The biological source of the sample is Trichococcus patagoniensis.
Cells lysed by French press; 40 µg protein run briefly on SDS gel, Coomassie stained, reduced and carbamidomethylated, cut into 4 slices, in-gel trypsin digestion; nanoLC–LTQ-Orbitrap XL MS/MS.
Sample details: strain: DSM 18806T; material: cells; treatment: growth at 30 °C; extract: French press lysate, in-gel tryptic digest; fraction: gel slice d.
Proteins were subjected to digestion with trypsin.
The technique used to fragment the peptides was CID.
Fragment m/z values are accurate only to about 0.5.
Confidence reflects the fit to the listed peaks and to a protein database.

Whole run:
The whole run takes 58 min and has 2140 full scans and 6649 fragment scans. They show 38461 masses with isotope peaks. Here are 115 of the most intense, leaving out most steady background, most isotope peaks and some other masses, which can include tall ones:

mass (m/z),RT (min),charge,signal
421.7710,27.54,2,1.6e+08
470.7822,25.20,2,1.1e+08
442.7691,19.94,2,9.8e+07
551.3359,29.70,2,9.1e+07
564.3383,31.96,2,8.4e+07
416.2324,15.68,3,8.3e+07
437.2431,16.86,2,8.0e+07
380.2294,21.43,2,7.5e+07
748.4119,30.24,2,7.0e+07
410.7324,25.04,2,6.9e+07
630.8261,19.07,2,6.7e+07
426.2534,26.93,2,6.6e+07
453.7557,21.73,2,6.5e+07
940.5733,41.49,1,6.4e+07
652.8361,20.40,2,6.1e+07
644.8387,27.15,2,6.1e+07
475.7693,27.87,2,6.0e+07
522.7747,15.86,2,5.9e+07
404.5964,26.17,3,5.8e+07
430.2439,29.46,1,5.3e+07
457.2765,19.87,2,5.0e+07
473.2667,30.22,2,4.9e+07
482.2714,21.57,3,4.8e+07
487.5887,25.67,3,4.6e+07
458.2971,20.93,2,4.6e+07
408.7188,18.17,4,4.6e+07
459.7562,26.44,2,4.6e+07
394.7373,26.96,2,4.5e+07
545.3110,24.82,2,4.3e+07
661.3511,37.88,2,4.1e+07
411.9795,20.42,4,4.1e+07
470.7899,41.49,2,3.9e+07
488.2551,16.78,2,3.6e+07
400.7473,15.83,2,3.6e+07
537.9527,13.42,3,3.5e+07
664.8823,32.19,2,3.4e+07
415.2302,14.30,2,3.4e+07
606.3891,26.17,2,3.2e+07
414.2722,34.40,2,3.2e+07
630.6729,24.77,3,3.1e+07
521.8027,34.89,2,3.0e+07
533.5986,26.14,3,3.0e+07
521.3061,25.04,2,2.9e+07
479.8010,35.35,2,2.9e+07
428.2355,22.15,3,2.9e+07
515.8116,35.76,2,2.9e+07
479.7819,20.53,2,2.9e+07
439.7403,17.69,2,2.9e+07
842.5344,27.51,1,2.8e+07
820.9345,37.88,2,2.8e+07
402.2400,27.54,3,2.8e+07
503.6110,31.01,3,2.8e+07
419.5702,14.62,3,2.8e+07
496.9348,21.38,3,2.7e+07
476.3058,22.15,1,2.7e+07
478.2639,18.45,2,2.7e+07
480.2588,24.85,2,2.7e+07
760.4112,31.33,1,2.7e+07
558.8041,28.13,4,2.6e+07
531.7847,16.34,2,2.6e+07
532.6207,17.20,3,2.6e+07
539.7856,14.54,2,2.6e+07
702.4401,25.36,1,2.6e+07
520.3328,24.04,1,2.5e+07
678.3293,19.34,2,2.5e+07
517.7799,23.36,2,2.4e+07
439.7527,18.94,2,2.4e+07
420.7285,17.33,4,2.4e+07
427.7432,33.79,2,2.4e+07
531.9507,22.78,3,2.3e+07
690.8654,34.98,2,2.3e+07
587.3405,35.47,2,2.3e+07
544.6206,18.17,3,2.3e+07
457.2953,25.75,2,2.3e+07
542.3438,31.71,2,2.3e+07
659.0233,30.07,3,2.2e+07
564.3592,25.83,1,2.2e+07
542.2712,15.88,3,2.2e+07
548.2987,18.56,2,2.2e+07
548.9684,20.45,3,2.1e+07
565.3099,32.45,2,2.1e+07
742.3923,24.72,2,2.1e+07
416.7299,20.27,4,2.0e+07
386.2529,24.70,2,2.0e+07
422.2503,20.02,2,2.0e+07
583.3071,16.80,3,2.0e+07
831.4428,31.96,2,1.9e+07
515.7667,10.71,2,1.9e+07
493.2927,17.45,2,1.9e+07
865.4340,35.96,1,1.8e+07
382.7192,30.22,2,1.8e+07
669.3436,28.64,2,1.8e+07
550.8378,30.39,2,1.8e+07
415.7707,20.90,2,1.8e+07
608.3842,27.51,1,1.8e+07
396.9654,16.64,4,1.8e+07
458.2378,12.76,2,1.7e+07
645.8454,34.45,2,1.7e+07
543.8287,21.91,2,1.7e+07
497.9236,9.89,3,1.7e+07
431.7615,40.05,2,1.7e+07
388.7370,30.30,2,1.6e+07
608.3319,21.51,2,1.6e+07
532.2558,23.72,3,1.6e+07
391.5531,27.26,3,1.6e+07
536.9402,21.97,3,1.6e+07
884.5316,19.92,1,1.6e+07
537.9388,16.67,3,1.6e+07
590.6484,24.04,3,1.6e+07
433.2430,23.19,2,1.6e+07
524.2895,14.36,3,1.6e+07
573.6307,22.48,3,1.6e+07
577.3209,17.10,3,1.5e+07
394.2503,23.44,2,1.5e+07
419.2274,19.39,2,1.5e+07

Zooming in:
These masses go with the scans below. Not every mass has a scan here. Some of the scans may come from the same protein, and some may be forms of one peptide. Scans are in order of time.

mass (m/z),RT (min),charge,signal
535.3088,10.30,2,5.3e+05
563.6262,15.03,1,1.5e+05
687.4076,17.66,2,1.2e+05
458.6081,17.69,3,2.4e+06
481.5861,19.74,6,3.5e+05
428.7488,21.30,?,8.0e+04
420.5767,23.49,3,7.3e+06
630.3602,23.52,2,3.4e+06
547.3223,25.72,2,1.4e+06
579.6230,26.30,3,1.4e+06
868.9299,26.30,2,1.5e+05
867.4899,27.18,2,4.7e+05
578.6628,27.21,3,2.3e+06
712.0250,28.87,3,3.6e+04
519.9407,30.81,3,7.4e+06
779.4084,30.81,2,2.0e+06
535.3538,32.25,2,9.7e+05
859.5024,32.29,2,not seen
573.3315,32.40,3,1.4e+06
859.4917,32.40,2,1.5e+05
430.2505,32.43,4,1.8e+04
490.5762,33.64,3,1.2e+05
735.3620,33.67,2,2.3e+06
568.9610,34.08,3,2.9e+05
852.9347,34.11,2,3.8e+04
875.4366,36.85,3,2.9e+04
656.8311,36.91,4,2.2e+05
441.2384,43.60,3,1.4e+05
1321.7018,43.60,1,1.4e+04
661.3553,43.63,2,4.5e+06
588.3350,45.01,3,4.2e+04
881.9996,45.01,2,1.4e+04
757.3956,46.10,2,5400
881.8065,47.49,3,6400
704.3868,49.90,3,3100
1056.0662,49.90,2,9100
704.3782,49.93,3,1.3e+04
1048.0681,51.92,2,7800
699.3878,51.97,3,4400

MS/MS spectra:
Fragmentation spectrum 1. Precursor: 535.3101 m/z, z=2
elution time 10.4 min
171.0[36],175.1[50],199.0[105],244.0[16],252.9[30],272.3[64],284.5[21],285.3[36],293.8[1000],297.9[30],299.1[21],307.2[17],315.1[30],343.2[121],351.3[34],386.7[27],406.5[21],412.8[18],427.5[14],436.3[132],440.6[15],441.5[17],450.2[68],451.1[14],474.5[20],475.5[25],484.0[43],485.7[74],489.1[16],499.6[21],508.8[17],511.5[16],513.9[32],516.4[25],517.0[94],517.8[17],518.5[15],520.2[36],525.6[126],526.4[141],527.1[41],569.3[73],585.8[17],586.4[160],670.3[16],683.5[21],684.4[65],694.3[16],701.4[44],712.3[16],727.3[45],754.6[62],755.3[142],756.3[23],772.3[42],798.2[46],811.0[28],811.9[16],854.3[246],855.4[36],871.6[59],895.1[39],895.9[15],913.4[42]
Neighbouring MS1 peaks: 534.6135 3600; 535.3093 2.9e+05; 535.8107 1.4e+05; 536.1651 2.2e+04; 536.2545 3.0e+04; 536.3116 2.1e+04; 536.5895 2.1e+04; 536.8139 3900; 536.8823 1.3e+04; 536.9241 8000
Call: VVVADSRAPR
Conf.: confident
Source protein: Small ribosomal subunit protein bS16 (rpsP, A0A2T5IAE5)
Fragment matches: 175.1: y1 | 199.0: b2 | 272.3: y2 | 293.8: y5++ | 343.2: y3 | 436.3: y8++ | 526.4: precursor-H2O++ | 569.3: y5-NH3 | 586.4: y5 | 683.5: y6-H2O | 684.4: y6-NH3 | 701.4: y6 | 727.3: b7 | 755.3: y7-NH3 | 756.3: y7-NH3 isotope | 772.3: y7 | 854.3: y8-NH3 | 855.4: y8-NH3 isotope | 871.6: y8

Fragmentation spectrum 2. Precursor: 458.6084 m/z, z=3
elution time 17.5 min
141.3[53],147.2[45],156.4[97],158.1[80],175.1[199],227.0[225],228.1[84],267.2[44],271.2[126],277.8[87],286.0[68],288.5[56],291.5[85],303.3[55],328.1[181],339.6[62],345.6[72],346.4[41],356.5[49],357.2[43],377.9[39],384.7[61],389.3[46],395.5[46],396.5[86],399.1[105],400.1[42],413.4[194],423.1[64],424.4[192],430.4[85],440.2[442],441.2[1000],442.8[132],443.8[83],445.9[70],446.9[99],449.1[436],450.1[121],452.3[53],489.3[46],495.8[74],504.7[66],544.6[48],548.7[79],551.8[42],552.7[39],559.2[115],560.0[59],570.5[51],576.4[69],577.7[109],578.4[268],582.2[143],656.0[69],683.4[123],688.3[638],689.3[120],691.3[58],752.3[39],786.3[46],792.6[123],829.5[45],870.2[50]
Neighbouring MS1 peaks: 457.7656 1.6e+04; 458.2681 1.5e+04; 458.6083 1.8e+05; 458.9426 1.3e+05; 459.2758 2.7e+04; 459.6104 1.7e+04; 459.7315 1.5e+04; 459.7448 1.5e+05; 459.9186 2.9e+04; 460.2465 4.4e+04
Call: RKAIITLTENSK
Conf.: confident
Source protein: Large ribosomal subunit protein uL23 (rplW, A0A2T5IPA0)
Fragment matches: 147.2: y1 | 267.2: b2-H2O | 396.5: y7++ | 399.1: b7++ | 449.1: b8++ | 452.3: b4-NH3 | 578.4: y5 | 582.2: b5 | 683.4: b6 | 691.3: y6 | 792.6: y7

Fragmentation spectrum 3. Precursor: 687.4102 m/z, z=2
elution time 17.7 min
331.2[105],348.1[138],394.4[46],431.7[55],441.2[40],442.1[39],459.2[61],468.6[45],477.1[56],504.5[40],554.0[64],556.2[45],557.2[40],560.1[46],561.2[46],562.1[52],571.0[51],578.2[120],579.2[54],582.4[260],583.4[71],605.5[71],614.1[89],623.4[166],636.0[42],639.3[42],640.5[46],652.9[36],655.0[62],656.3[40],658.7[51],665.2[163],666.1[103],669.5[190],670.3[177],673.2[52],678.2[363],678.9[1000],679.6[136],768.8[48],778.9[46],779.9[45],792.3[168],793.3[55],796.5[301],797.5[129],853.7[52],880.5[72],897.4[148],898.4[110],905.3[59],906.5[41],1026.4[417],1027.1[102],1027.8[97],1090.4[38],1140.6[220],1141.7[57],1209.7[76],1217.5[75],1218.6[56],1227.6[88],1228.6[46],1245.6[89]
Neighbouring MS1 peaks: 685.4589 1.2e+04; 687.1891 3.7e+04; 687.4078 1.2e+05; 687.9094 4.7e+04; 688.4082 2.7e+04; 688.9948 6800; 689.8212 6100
Same neutral mass as scan 2, in a different charge state and at about the same time. The peaks in common include scan 2's b5, y5 and y7.
Call: RKAIITLTENSK
Conf.: confident
Source protein: Large ribosomal subunit protein uL23 (rplW, A0A2T5IPA0)
Fragment matches: 331.2: y3-NH3 | 348.1: y3 | 441.2: a4 | 459.2: y4-H2O | 477.1: y4 | 560.1: y5-H2O | 561.2: y5-NH3 | 578.2: y5 | 579.2: y5 isotope | 582.4: b5 | 583.4: b5 isotope | 678.9: precursor-H2O++ | 792.3: y7 | 793.3: y7 isotope | 796.5: b7 | 797.5: b7 isotope | 880.5: b8-NH3 | 897.4: b8 | 905.3: y8 | 906.5: y8 isotope | 1026.4: b9 | 1140.6: b10 | 1141.7: b10 isotope | 1209.7: b11-H2O | 1227.6: b11 | 1228.6: b11 isotope

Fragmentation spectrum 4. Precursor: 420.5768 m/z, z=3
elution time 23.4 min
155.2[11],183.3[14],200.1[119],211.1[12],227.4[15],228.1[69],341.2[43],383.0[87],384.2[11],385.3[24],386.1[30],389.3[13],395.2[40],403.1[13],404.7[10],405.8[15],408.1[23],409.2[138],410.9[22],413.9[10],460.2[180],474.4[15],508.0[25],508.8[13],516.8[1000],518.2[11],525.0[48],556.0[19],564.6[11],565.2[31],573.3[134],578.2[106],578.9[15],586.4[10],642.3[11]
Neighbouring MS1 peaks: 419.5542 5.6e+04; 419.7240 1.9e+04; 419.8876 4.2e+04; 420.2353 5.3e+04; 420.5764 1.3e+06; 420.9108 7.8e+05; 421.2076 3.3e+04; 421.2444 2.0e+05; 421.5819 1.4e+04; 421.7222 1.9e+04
Call: NLLSQQGIMKK
Conf.: confident
Source protein: Small ribosomal subunit protein bS16 (rpsP, A0A2T5IAE5)
Fragment matches: 200.1: a2 | 228.1: b2 | 341.2: b3 | 410.9: b4-NH3 | 460.2: y8++ | 516.8: y9++ | 573.3: y10++

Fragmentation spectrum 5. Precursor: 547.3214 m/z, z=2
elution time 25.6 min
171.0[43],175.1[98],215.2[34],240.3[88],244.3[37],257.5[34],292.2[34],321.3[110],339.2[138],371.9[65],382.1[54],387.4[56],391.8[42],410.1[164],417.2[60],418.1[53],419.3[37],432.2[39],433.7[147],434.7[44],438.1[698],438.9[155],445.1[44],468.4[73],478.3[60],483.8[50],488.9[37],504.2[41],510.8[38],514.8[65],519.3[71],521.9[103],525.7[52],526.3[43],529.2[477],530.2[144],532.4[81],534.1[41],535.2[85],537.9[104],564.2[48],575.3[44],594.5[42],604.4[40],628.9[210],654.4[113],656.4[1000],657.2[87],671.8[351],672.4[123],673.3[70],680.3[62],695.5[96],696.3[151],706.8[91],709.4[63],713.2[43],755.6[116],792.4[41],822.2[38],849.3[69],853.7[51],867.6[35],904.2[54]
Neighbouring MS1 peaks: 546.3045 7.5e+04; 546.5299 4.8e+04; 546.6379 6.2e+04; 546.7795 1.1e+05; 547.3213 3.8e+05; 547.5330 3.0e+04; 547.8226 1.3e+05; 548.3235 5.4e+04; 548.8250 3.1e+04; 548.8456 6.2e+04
Call: [Gln->pyro-Glu]-QKVVPGDVLR
Conf.: probable
Source protein: 3-hydroxyacyl-[acyl-carrier-protein] dehydratase FabZ (fabZ, A0A2T5IKF2)
Fragment matches: 175.1: y1 | 240.3: b2 | 321.3: b3-H2O | 339.2: b3 | 387.4: y3 | 410.1: a4 | 438.1: b4 | 535.2: b5 | 575.3: b6-NH3 | 656.4: y6 | 755.6: y7

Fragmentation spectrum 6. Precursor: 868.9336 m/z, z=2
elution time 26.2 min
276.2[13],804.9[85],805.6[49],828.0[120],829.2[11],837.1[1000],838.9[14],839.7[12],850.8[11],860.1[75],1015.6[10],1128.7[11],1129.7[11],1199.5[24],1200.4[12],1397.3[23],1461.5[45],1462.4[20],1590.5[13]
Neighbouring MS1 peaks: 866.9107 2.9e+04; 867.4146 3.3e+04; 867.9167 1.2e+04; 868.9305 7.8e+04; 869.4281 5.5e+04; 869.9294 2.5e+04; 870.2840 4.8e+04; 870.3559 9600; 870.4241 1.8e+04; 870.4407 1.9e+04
Call: RPIITEASM[Oxidation]LAM[Oxidation]DEK
Conf.: probable
Source protein: Large ribosomal subunit protein uL23 (rplW, A0A2T5IPA0)
Fragment matches: 276.2: y2 | 860.1: precursor-H2O++ | 1015.6: b9 | 1128.7: b10 | 1199.5: b11 | 1200.4: b11 isotope | 1461.5: b13 | 1462.4: b13 isotope

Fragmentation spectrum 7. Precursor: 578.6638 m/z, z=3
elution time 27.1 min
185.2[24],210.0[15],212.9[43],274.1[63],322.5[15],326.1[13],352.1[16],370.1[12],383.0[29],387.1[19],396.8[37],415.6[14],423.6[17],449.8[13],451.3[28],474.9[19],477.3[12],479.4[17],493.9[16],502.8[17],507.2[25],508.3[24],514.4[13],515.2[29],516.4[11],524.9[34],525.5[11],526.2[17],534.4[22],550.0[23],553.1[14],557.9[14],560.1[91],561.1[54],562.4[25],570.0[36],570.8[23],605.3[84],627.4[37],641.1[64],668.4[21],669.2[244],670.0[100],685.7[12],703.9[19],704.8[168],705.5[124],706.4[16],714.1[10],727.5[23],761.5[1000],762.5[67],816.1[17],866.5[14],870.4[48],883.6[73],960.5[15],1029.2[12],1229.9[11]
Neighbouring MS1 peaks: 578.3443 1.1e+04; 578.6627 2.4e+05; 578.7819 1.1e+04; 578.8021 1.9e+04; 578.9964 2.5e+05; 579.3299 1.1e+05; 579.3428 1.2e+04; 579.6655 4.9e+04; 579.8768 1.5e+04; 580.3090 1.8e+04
Call: VIIAGAGGAAHLPGM[Oxidation]IAAK
Conf.: probable
Source protein: N5-carboxyaminoimidazole ribonucleotide mutase (purE, A0A2T5IIJ6)
Fragment matches: 212.9: b2 | 396.8: b4 | 524.9: b6 | 605.3: y13++ | 669.2: y15++ | 704.8: y16++ | 761.5: y17++

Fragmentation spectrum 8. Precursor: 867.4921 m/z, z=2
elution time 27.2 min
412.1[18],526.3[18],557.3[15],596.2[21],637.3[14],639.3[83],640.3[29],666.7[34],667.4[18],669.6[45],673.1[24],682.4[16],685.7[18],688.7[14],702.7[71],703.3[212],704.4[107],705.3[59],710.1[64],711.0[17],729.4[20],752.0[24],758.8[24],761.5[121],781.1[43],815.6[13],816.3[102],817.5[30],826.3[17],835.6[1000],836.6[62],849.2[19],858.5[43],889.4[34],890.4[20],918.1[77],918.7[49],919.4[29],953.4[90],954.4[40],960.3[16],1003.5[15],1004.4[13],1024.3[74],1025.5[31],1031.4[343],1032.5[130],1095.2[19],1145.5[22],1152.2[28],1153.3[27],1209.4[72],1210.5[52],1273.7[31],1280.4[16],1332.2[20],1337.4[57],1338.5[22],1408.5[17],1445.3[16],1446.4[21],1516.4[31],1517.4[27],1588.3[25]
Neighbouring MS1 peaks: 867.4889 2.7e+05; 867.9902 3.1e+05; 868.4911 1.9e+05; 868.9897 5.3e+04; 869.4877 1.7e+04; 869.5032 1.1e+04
Call: VIIAGAGGAAHLPGM[Oxidation]IAAK
Conf.: confident
Source protein: N5-carboxyaminoimidazole ribonucleotide mutase (purE, A0A2T5IIJ6)
Fragment matches: 639.3: b8 | 640.3: b8 isotope | 703.3: y7 | 704.4: y7 isotope | 710.1: b9 | 711.0: b9 isotope | 761.5: y17++ | 781.1: b10 | 816.3: y8 | 817.5: y8 isotope | 858.5: precursor-H2O++ | 953.4: y9 | 954.4: y9 isotope | 1024.3: y10 | 1025.5: y10 isotope | 1031.4: b12 | 1032.5: b12 isotope | 1209.4: y13 | 1210.5: y13 isotope | 1337.4: y15 | 1338.5: y15 isotope

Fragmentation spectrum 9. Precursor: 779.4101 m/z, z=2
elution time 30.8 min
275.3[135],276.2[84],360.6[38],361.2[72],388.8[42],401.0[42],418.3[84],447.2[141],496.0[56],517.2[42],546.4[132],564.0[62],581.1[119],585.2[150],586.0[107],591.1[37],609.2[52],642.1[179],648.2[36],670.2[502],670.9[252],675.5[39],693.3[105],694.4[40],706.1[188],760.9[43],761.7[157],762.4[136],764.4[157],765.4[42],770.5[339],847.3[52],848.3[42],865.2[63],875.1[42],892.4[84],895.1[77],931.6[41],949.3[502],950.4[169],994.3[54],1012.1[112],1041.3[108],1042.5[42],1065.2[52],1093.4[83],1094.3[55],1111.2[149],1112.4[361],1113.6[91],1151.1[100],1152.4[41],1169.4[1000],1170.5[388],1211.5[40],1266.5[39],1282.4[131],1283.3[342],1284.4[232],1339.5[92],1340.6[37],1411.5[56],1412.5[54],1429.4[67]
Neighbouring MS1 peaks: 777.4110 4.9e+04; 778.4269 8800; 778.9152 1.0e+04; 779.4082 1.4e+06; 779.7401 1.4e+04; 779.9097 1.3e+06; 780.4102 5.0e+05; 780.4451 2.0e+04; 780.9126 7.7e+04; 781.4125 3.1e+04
Call: FAGIGYGQAFVGDKK
Conf.: confident
Source protein: 3-hydroxyacyl-[acyl-carrier-protein] dehydratase FabZ (fabZ, A0A2T5IKF2)
Fragment matches: 275.3: y2 | 418.3: a5 | 447.2: y4 | 546.4: y5 | 581.1: a6 | 585.2: y11++ | 591.1: b6-H2O | 609.2: b6 | 648.2: b7-H2O | 670.2: y13++ | 693.3: y6 | 694.4: y6 isotope | 706.1: y14++ or b14++ | 764.4: y7 | 765.4: y7 isotope | 770.5: precursor-H2O++ | 847.3: b9-H2O | 865.2: b9 | 892.4: y8 | 949.3: y9 | 950.4: y9 isotope | 994.3: b10-H2O | 1012.1: b10 | 1093.4: b11-H2O | 1111.2: b11 | 1112.4: y10 | 1152.4: y11-NH3 | 1169.4: y11 | 1170.5: y11 isotope | 1266.5: b13-NH3 | 1282.4: y12 | 1283.3: b13 | 1284.4: b13 isotope | 1339.5: y13 | 1340.6: y13 isotope | 1411.5: b14 | 1412.5: b14 isotope

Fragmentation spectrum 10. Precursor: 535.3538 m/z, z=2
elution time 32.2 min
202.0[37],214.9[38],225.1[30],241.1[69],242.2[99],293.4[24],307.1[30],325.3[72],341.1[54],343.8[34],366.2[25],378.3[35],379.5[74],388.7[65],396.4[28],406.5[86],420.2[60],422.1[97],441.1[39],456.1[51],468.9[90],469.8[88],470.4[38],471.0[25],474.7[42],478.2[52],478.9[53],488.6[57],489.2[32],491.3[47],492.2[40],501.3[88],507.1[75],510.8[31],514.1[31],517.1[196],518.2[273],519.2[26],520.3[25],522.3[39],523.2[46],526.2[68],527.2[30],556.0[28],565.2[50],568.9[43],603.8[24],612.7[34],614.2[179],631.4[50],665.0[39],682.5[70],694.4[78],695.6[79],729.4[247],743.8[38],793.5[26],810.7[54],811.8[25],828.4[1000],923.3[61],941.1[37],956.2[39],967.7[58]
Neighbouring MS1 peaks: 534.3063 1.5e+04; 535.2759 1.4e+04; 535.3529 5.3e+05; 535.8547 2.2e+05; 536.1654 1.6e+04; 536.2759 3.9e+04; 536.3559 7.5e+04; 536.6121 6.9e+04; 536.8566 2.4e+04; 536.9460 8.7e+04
Call: LQVDIIKLK
Conf.: confident
Source protein: 3-hydroxyacyl-[acyl-carrier-protein] dehydratase FabZ (fabZ, A0A2T5IKF2)
Fragment matches: 225.1: b2-NH3 | 242.2: b2 | 341.1: b3 | 456.1: b4 | 501.3: y4 | 614.2: y5 | 682.5: b6 | 729.4: y6 | 793.5: b7-NH3 | 828.4: y7

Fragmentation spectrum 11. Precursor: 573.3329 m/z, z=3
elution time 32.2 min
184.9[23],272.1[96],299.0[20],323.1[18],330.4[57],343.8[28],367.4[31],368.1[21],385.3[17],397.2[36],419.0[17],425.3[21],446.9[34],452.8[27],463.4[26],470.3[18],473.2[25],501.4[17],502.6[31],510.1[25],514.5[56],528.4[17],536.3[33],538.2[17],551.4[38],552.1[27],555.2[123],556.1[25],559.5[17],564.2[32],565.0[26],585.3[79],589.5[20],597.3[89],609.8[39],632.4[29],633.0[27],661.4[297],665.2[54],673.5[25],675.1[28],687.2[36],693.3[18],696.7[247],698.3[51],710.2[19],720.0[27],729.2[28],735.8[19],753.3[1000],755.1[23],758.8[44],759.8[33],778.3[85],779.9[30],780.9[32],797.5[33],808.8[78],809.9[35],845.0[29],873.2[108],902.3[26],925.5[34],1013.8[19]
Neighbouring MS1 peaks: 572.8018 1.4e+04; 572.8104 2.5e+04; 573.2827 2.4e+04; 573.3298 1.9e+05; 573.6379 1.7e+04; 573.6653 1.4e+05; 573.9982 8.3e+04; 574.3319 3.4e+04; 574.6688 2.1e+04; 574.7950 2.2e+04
Against scan 7, the neutral mass is about 15.99 Da lighter. The peaks in common include scan 7's b4. Shifted by that mass, divided by the ion's charge: scan 7's y13++ to 597.3, y15++ to 661.4, y16++ to 696.7, y17++ to 753.3.
Call: VIIAGAGGAAHLPGMIAAK
Conf.: confident
Source protein: N5-carboxyaminoimidazole ribonucleotide mutase (purE, A0A2T5IIJ6)
Fragment matches: 272.1: y3-NH3 | 397.2: b4 | 597.3: y13++ | 633.0: y14++ | 661.4: y15++ | 696.7: y16++ | 753.3: y17++

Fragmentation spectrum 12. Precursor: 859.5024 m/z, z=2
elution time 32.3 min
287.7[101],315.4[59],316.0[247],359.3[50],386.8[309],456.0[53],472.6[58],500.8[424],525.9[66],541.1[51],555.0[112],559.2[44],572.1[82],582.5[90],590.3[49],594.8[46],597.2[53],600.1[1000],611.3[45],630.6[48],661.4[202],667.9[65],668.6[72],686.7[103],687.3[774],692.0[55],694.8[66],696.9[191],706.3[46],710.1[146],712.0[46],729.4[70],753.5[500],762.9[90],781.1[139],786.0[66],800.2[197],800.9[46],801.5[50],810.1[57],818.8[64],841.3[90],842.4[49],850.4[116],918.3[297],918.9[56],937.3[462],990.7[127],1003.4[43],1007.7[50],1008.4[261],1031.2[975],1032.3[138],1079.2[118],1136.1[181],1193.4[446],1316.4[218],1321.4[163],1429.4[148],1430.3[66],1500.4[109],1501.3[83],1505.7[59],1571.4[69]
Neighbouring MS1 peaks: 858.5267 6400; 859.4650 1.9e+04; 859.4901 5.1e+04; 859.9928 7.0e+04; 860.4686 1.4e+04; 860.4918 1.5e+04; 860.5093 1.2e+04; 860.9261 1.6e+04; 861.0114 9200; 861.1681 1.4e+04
Same neutral mass as scan 11, at another charge and at about the same time. The peaks in common include scan 11's y13++, y15++, y16++ and y17++.
Call: VIIAGAGGAAHLPGMIAAK
Conf.: probable
Source protein: N5-carboxyaminoimidazole ribonucleotide mutase (purE, A0A2T5IIJ6)
Fragment matches: 572.1: y6-H2O | 597.2: y13++ | 661.4: y15++ | 687.3: y7 | 696.9: y16++ | 710.1: b9 | 753.5: y17++ | 781.1: b10 | 800.2: y8 | 850.4: precursor-H2O++ | 918.3: b11 | 937.3: y9 | 1003.4: a12 | 1008.4: y10 | 1031.2: b12 | 1032.3: b12 isotope | 1079.2: y11 | 1193.4: y13 | 1316.4: b15 | 1321.4: y15 | 1429.4: b16 | 1430.3: b16 isotope | 1505.7: y17

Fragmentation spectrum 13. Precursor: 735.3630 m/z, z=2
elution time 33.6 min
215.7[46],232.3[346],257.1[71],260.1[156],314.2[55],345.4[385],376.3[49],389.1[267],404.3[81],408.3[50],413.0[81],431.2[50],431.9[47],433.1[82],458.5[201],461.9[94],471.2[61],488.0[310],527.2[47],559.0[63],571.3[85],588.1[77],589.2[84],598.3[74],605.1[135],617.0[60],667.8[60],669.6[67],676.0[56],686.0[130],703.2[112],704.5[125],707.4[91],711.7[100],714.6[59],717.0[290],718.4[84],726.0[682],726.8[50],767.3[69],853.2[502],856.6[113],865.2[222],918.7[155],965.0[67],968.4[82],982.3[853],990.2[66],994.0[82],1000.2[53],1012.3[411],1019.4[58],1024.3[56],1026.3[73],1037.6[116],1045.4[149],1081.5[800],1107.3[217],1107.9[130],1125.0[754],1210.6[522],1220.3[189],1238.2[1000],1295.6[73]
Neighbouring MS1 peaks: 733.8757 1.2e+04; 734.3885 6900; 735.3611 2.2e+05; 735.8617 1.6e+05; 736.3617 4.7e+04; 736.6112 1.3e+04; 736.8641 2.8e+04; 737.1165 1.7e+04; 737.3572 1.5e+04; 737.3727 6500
Call: VC[Carbamidomethyl]EVEM[Oxidation]TFIIGR
Conf.: confident
Source protein: 3-hydroxyacyl-[acyl-carrier-protein] dehydratase FabZ (fabZ, A0A2T5IKF2)
Fragment matches: 232.3: y2 or a2 | 260.1: b2 | 345.4: y3 | 389.1: b3 | 488.0: b4 | 588.1: y5-NH3 | 589.2: a5 | 605.1: y5 | 617.0: b5 | 686.0: y11++ | 726.0: precursor-H2O++ | 853.2: y7 | 865.2: b7 | 982.3: y8 | 1012.3: b8 | 1081.5: y9 | 1107.3: b9-H2O | 1210.6: y10 | 1220.3: b10-H2O | 1295.6: b11

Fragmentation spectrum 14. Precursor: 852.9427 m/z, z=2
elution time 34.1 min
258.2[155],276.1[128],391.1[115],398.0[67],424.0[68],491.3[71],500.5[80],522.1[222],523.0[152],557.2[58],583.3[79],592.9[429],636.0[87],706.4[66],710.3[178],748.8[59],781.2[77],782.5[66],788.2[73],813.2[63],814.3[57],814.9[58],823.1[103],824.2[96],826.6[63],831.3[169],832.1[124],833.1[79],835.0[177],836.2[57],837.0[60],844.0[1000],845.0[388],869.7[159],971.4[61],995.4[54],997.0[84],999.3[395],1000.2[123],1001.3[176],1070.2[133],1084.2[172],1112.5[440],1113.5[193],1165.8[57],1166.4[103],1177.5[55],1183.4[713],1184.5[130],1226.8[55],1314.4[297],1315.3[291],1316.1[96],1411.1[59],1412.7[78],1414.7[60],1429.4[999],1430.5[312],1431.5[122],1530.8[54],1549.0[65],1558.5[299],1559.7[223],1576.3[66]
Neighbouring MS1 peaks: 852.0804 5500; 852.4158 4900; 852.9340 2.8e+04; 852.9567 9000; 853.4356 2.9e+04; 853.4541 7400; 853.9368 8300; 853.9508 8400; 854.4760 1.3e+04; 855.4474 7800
Call: RPIITEASMLAMDEK
Conf.: confident
Source protein: Large ribosomal subunit protein uL23 (rplW, A0A2T5IPA0)
Fragment matches: 276.1: y2 | 391.1: y3 | 522.1: y4 | 592.9: y5 | 710.3: b6 | 781.2: b7 | 837.0: y7 | 844.0: precursor-H2O++ | 971.4: a9 | 995.4: y9 | 999.3: b9 | 1000.2: b9 isotope | 1112.5: b10 | 1113.5: b10 isotope | 1166.4: b11-NH3 | 1183.4: b11 | 1184.5: b11 isotope | 1314.4: b12 | 1315.3: b12 isotope | 1429.4: b13 | 1430.5: b13 isotope | 1558.5: b14 | 1559.7: b14 isotope

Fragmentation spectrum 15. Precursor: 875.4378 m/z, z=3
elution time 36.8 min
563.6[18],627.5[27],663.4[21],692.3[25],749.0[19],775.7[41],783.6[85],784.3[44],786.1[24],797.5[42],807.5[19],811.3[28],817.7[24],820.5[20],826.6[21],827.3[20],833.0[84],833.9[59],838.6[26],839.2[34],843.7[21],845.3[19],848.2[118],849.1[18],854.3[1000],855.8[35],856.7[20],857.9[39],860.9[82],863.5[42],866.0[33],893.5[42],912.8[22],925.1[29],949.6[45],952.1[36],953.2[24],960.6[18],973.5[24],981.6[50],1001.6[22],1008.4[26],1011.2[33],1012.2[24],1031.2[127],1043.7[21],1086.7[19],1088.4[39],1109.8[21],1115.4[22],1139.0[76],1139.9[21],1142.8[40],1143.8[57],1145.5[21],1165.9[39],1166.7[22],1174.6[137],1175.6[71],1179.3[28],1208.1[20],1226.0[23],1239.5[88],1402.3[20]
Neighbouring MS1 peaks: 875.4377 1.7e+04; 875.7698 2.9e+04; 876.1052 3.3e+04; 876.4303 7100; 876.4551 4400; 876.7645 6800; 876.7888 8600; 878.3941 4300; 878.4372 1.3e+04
Call: M[Oxidation]EATDVIKRPIITEASMLAM[Oxidation]DEK
Conf.: probable
Other candidates: M[Oxidation]EATDVIKRPIITEASM[Oxidation]LAMDEK (unlikely)
Source protein: Large ribosomal subunit protein uL23 (rplW, A0A2T5IPA0)
Fragment matches for the leading candidate: 663.4: b6 | 860.9: y15++ | 925.1: y16++ | 952.1: b17++ | 981.6: y17++ | 1031.2: y18++ | 1174.6: y21++ | 1239.5: b22++ or y22++

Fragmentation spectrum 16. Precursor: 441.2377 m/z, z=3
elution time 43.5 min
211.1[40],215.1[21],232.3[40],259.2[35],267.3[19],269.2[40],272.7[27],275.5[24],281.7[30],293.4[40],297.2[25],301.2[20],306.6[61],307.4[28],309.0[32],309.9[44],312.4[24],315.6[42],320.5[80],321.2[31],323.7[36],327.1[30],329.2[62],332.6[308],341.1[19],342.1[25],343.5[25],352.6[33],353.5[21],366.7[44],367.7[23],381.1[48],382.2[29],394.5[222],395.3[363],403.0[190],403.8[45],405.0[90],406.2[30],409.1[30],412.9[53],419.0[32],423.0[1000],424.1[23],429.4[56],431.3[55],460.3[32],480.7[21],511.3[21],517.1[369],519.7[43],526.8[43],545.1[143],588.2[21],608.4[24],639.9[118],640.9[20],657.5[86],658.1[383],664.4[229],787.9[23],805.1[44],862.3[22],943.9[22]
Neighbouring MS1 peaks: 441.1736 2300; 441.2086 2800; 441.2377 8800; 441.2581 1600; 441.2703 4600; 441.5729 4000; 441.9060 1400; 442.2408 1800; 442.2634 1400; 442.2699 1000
Call: QSIESLFGVDVK
Conf.: probable
Source protein: Large ribosomal subunit protein uL23 (rplW, A0A2T5IPA0)
Fragment matches: 329.2: b3 | 332.6: y6++ | 394.5: b7-H2O++ or b7-NH3++ | 403.0: b7++ | 517.1: y5 | 545.1: b5 | 658.1: b6 | 664.4: y6 | 862.3: b8

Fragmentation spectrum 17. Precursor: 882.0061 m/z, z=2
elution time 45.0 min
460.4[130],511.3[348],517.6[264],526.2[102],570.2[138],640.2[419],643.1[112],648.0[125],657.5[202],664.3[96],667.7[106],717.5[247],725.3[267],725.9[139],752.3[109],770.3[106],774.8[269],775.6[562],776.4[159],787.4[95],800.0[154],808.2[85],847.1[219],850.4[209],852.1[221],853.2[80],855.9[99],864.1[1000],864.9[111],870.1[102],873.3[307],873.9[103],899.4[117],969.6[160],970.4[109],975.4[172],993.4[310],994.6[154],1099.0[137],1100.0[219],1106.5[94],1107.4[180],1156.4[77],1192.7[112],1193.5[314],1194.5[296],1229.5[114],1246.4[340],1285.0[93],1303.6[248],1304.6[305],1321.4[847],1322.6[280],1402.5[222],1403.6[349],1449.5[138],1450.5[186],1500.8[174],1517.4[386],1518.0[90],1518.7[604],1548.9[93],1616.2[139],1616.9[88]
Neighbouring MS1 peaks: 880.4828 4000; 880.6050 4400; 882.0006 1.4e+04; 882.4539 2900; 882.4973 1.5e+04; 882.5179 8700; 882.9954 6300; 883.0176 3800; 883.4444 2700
Against scan 16, this peptide measures about 441.31 Da heavier. Recurring here: scan 16's y6. Moved by the same mass: that scan's b3 to 770.3 (b7 here), b8 to 1303.6 (b12 here).
Call: TLVKQSIESLFGVDVK
Conf.: confident
Source protein: Large ribosomal subunit protein uL23 (rplW, A0A2T5IPA0)
Fragment matches: 570.2: b5 | 640.2: b6-NH3 | 664.3: y6 | 725.3: y13++ | 752.3: b7-H2O | 770.3: b7 | 774.8: y14++ | 864.1: y8 | 864.9: y8 isotope | 873.3: precursor-H2O++ | 899.4: b8 | 975.4: y9-H2O | 993.4: y9 | 994.6: y9 isotope | 1106.5: y10 | 1193.5: y11 | 1194.5: y11 isotope | 1229.5: b11-NH3 | 1246.4: b11 | 1303.6: b12 | 1321.4: y12 | 1322.6: y12 isotope | 1402.5: b13 | 1449.5: y13 | 1517.4: b14 | 1548.9: y14

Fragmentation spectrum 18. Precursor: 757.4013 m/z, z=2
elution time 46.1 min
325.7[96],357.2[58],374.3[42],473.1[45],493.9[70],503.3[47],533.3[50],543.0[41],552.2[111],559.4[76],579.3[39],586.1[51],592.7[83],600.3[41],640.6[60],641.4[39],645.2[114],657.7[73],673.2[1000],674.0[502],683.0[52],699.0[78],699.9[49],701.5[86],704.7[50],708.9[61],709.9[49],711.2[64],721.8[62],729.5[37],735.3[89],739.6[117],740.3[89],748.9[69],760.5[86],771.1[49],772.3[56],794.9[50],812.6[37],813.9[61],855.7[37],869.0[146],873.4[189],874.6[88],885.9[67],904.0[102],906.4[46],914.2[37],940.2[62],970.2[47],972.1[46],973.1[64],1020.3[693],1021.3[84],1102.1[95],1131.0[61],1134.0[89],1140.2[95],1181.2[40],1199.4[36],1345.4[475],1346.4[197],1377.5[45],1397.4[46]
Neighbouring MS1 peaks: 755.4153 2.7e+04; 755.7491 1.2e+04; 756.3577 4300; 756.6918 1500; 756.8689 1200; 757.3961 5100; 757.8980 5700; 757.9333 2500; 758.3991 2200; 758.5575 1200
Call: PAPDIFLDAAENLK
Conf.: confident
Source protein: HAD superfamily hydrolase (TIGR01509 family)/HAD superfamily hydrolase (TIGR01549 family) (C8U37_13210, A0A2T5I8A0)
Fragment matches: 493.9: b5 | 645.2: y6 | 673.2: y12++ | 708.9: y13++ | 873.4: y8 | 874.6: y8 isotope | 940.2: b9 | 1020.3: y9 | 1021.3: y9 isotope | 1140.2: b11 | 1345.4: y12 | 1346.4: y12 isotope

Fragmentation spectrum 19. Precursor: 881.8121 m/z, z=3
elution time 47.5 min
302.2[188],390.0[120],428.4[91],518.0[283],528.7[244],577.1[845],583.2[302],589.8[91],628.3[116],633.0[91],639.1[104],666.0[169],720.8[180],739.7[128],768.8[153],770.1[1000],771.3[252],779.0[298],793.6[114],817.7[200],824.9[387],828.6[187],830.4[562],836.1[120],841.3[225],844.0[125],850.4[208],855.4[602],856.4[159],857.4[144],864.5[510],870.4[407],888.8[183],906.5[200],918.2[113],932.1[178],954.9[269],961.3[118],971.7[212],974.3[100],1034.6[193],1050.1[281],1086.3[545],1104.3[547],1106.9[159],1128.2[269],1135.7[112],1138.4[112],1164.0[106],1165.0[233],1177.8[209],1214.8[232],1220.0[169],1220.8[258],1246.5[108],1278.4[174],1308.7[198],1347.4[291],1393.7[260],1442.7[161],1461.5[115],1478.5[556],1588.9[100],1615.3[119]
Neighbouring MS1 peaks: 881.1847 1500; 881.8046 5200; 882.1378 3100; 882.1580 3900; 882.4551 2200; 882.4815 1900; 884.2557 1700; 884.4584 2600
Call: ALSGM[Oxidation]DSLLSIVQM[Oxidation]PGGVPVATVAIGK
Conf.: possible
Source protein: N5-carboxyaminoimidazole ribonucleotide mutase (purE, A0A2T5IIJ6), if the peptide is right
Fragment matches: 428.4: y9++ | 583.2: y13++ | 720.8: y15++ | 739.7: b14++ | 770.1: y16++ | 855.4: y9 | 856.4: y9 isotope | 870.4: y18++ | 1086.3: b11-H2O | 1104.3: b11 | 1164.0: b24++ | 1220.8: b25++ | 1478.5: b14

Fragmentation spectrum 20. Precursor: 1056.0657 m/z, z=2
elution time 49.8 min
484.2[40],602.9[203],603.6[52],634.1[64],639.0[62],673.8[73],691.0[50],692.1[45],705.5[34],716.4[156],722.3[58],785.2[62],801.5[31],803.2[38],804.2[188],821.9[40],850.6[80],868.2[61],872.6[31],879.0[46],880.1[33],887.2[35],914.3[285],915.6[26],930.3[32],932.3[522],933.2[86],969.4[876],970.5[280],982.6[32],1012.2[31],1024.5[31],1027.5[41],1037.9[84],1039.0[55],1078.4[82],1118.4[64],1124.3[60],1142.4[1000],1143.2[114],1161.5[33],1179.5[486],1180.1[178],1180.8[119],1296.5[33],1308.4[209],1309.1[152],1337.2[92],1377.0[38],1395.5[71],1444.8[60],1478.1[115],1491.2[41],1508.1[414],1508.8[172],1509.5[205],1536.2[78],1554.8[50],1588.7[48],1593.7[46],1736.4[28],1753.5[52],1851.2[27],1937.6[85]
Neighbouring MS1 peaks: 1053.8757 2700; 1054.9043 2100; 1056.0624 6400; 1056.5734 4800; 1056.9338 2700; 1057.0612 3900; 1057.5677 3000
Call: LM[Oxidation]EEDGLQPIPGVIPFIAR
Conf.: confident
Source protein: HAD superfamily hydrolase (TIGR01509 family)/HAD superfamily hydrolase (TIGR01549 family) (C8U37_13210, A0A2T5I8A0)
Fragment matches: 634.1: b5 | 716.4: y6 | 804.2: b7 | 872.6: y8 | 914.3: b8-H2O | 932.3: b8 | 933.2: b8 isotope | 969.4: y9 | 970.5: y9 isotope | 1124.3: b10-H2O | 1142.4: b10 | 1161.5: y11-H2O | 1179.5: y11 | 1296.5: b12 | 1395.5: b13 | 1508.8: b14 | 1588.7: b15-NH3

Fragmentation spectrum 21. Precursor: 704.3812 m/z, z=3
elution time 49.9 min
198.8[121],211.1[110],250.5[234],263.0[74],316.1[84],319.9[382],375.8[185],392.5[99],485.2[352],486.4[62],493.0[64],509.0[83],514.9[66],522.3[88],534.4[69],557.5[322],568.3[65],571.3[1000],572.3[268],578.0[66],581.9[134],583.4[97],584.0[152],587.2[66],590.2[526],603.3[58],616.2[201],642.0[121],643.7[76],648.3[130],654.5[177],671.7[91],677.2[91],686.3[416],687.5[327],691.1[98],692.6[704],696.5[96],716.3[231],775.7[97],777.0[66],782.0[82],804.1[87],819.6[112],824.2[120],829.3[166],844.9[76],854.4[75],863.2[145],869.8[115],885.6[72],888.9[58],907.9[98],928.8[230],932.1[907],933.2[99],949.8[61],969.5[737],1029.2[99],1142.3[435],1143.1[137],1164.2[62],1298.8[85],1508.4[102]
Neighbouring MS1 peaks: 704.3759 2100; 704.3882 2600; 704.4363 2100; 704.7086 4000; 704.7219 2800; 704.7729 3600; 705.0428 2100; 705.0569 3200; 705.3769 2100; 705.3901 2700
Same neutral mass as scan 20, at another charge and at about the same time. Recurring here: scan 20's b7, b8, b10, b14, y6 and y9.
Call: LM[Oxidation]EEDGLQPIPGVIPFIAR
Conf.: probable
Source protein: HAD superfamily hydrolase (TIGR01509 family)/HAD superfamily hydrolase (TIGR01549 family) (C8U37_13210, A0A2T5I8A0)
Fragment matches: 485.2: y9++ | 514.9: b9++ | 571.3: b10++ | 590.2: y11++ | 603.3: y5 | 654.5: y12++ | 691.1: b6 | 716.3: y6 | 804.1: b7 | 854.4: y8-H2O | 932.1: b8 | 933.2: b8 isotope | 969.5: y9 | 1029.2: b9 | 1142.3: b10 | 1143.1: b10 isotope | 1508.4: b14

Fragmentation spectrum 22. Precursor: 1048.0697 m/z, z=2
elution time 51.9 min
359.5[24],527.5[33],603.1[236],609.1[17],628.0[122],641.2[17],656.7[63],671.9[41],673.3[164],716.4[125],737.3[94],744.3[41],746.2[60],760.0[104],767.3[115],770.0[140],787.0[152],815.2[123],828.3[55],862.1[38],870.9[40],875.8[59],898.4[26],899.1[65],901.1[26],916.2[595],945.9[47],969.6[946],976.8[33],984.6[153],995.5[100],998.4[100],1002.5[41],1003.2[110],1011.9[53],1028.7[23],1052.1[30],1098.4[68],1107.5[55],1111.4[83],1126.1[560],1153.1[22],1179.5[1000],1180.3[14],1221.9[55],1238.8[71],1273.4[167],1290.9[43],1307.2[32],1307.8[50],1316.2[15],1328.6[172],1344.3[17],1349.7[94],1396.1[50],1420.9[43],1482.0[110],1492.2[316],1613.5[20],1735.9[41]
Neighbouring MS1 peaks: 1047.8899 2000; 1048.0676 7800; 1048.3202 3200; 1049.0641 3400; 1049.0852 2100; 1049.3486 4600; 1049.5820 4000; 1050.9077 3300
Compared with scan 20, the neutral mass is about 15.99 Da lighter. The peaks in common include that scan's y6, y9 and y11. Moved by the same mass: that scan's b8 to 916.2, b10 to 1126.1.
Call: LMEEDGLQPIPGVIPFIAR
Conf.: probable
Source protein: HAD superfamily hydrolase (TIGR01509 family)/HAD superfamily hydrolase (TIGR01549 family) (C8U37_13210, A0A2T5I8A0)
Fragment matches: 603.1: y5 | 716.4: y6 | 760.0: a7 | 770.0: b7-H2O | 815.2: y7 | 898.4: b8-H2O | 899.1: b8-NH3 | 916.2: b8 | 969.6: y9 | 1098.4: a10 | 1126.1: b10 | 1179.5: y11 | 1307.8: y12

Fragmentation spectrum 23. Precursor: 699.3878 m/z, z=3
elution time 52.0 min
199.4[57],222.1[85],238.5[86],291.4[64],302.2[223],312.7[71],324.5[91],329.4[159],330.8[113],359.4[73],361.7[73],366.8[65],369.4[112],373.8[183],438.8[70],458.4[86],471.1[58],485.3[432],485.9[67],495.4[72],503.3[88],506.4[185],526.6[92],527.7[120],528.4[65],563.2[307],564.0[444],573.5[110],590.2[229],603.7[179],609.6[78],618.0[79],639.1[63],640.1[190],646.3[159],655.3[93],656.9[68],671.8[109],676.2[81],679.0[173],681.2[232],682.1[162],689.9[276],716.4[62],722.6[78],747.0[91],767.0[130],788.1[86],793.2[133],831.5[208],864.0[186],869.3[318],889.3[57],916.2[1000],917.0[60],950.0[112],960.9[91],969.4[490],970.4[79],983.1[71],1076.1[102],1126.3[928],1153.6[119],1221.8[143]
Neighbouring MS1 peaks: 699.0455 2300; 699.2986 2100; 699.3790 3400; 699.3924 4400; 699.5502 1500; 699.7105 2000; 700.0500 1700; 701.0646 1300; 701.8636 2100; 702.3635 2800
Call: LMEEDGLQPIPGVIPFIAR with an M+1 precursor
Conf.: confident
Source protein: HAD superfamily hydrolase (TIGR01509 family)/HAD superfamily hydrolase (TIGR01549 family) (C8U37_13210, A0A2T5I8A0)
Fragment matches: 302.2: y5++ | 373.8: b3 | 485.3: y9++ | 564.0: b10++ | 590.2: y11++ | 618.0: b5 | 681.2: b13-H2O++ | 716.4: y6 | 747.0: b14++ | 788.1: b7 | 869.3: b16++ | 916.2: b8 | 917.0: b8 isotope | 960.9: b18++ | 969.4: y9 | 970.4: y9 isotope | 1126.3: b10

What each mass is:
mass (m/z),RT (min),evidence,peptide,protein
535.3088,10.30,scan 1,VVVADSRAPR,rpsP
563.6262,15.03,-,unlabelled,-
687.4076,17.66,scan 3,RKAIITLTENSK,rplW
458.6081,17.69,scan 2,RKAIITLTENSK,rplW
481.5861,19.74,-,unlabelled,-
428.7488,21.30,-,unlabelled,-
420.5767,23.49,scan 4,NLLSQQGIMKK,rpsP
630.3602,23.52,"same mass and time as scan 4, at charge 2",NLLSQQGIMKK,rpsP
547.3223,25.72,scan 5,[Gln->pyro-Glu]-QKVVPGDVLR,fabZ
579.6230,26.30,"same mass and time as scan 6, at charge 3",RPIITEASM[Oxidation]LAM[Oxidation]DEK,rplW
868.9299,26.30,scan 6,RPIITEASM[Oxidation]LAM[Oxidation]DEK,rplW
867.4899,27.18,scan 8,VIIAGAGGAAHLPGM[Oxidation]IAAK,purE
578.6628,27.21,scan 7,VIIAGAGGAAHLPGM[Oxidation]IAAK,purE
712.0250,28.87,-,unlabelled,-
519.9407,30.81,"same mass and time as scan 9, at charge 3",FAGIGYGQAFVGDKK,fabZ
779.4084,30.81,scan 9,FAGIGYGQAFVGDKK,fabZ
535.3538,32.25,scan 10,LQVDIIKLK,fabZ
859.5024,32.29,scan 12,VIIAGAGGAAHLPGMIAAK,purE
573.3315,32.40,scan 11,VIIAGAGGAAHLPGMIAAK,purE
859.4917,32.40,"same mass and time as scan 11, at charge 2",VIIAGAGGAAHLPGMIAAK,purE
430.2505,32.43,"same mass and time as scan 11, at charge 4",VIIAGAGGAAHLPGMIAAK,purE
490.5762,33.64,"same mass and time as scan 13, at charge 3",VC[Carbamidomethyl]EVEM[Oxidation]TFIIGR,fabZ
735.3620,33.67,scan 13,VC[Carbamidomethyl]EVEM[Oxidation]TFIIGR,fabZ
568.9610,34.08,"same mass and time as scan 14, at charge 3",RPIITEASMLAMDEK,rplW
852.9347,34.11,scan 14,RPIITEASMLAMDEK,rplW
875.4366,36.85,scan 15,M[Oxidation]EATDVIKRPIITEASMLAM[Oxidation]DEK (site uncertain),rplW
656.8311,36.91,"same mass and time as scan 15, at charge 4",M[Oxidation]EATDVIKRPIITEASMLAM[Oxidation]DEK (site uncertain),rplW
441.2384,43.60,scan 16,QSIESLFGVDVK,rplW
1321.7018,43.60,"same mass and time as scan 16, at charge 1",QSIESLFGVDVK,rplW
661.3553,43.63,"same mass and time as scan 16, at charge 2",QSIESLFGVDVK,rplW
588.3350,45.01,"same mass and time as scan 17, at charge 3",TLVKQSIESLFGVDVK,rplW
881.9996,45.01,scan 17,TLVKQSIESLFGVDVK,rplW
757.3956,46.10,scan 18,PAPDIFLDAAENLK,HAD superfamily hydrolase (TIGR01509 family)/HAD superfamily hydrolase (TIGR01549 family) (A0A2T5I8A0)
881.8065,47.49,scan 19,ALSGM[Oxidation]DSLLSIVQM[Oxidation]PGGVPVATVAIGK (uncertain),"purE, if the peptide is right"
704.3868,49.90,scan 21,LM[Oxidation]EEDGLQPIPGVIPFIAR,HAD superfamily hydrolase (TIGR01509 family)/HAD superfamily hydrolase (TIGR01549 family) (A0A2T5I8A0)
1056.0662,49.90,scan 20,LM[Oxidation]EEDGLQPIPGVIPFIAR,HAD superfamily hydrolase (TIGR01509 family)/HAD superfamily hydrolase (TIGR01549 family) (A0A2T5I8A0)
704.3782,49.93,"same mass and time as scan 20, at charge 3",LM[Oxidation]EEDGLQPIPGVIPFIAR,HAD superfamily hydrolase (TIGR01509 family)/HAD superfamily hydrolase (TIGR01549 family) (A0A2T5I8A0)
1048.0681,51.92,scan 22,LMEEDGLQPIPGVIPFIAR,HAD superfamily hydrolase (TIGR01509 family)/HAD superfamily hydrolase (TIGR01549 family) (A0A2T5I8A0)
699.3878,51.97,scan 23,LMEEDGLQPIPGVIPFIAR with an M+1 precursor,HAD superfamily hydrolase (TIGR01509 family)/HAD superfamily hydrolase (TIGR01549 family) (A0A2T5I8A0)

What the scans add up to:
- Scans 1 and 4: 2 peptides of Small ribosomal subunit protein bS16 (rpsP, A0A2T5IAE5). These scans cover residues 20-29 and 72-82 of its 90 residues.
- Scans 2, 3, 6, 14, 15, 16 and 17: 5 peptides of Large ribosomal subunit protein uL23 (rplW, A0A2T5IPA0). These scans cover residues 1-23, 36-51 and 76-87 of its 94 residues.
- Scans 5, 9, 10 and 13: 4 peptides of 3-hydroxyacyl-[acyl-carrier-protein] dehydratase FabZ (fabZ, A0A2T5IKF2). These scans cover residues 97-115 and 117-143 of its 143 residues.
- Scans 18, 20, 21, 22 and 23: 2 peptides of HAD superfamily hydrolase (TIGR01509 family)/HAD superfamily hydrolase (TIGR01549 family) (C8U37_13210, A0A2T5I8A0). These scans cover residues 79-97 and 143-156 of its 218 residues.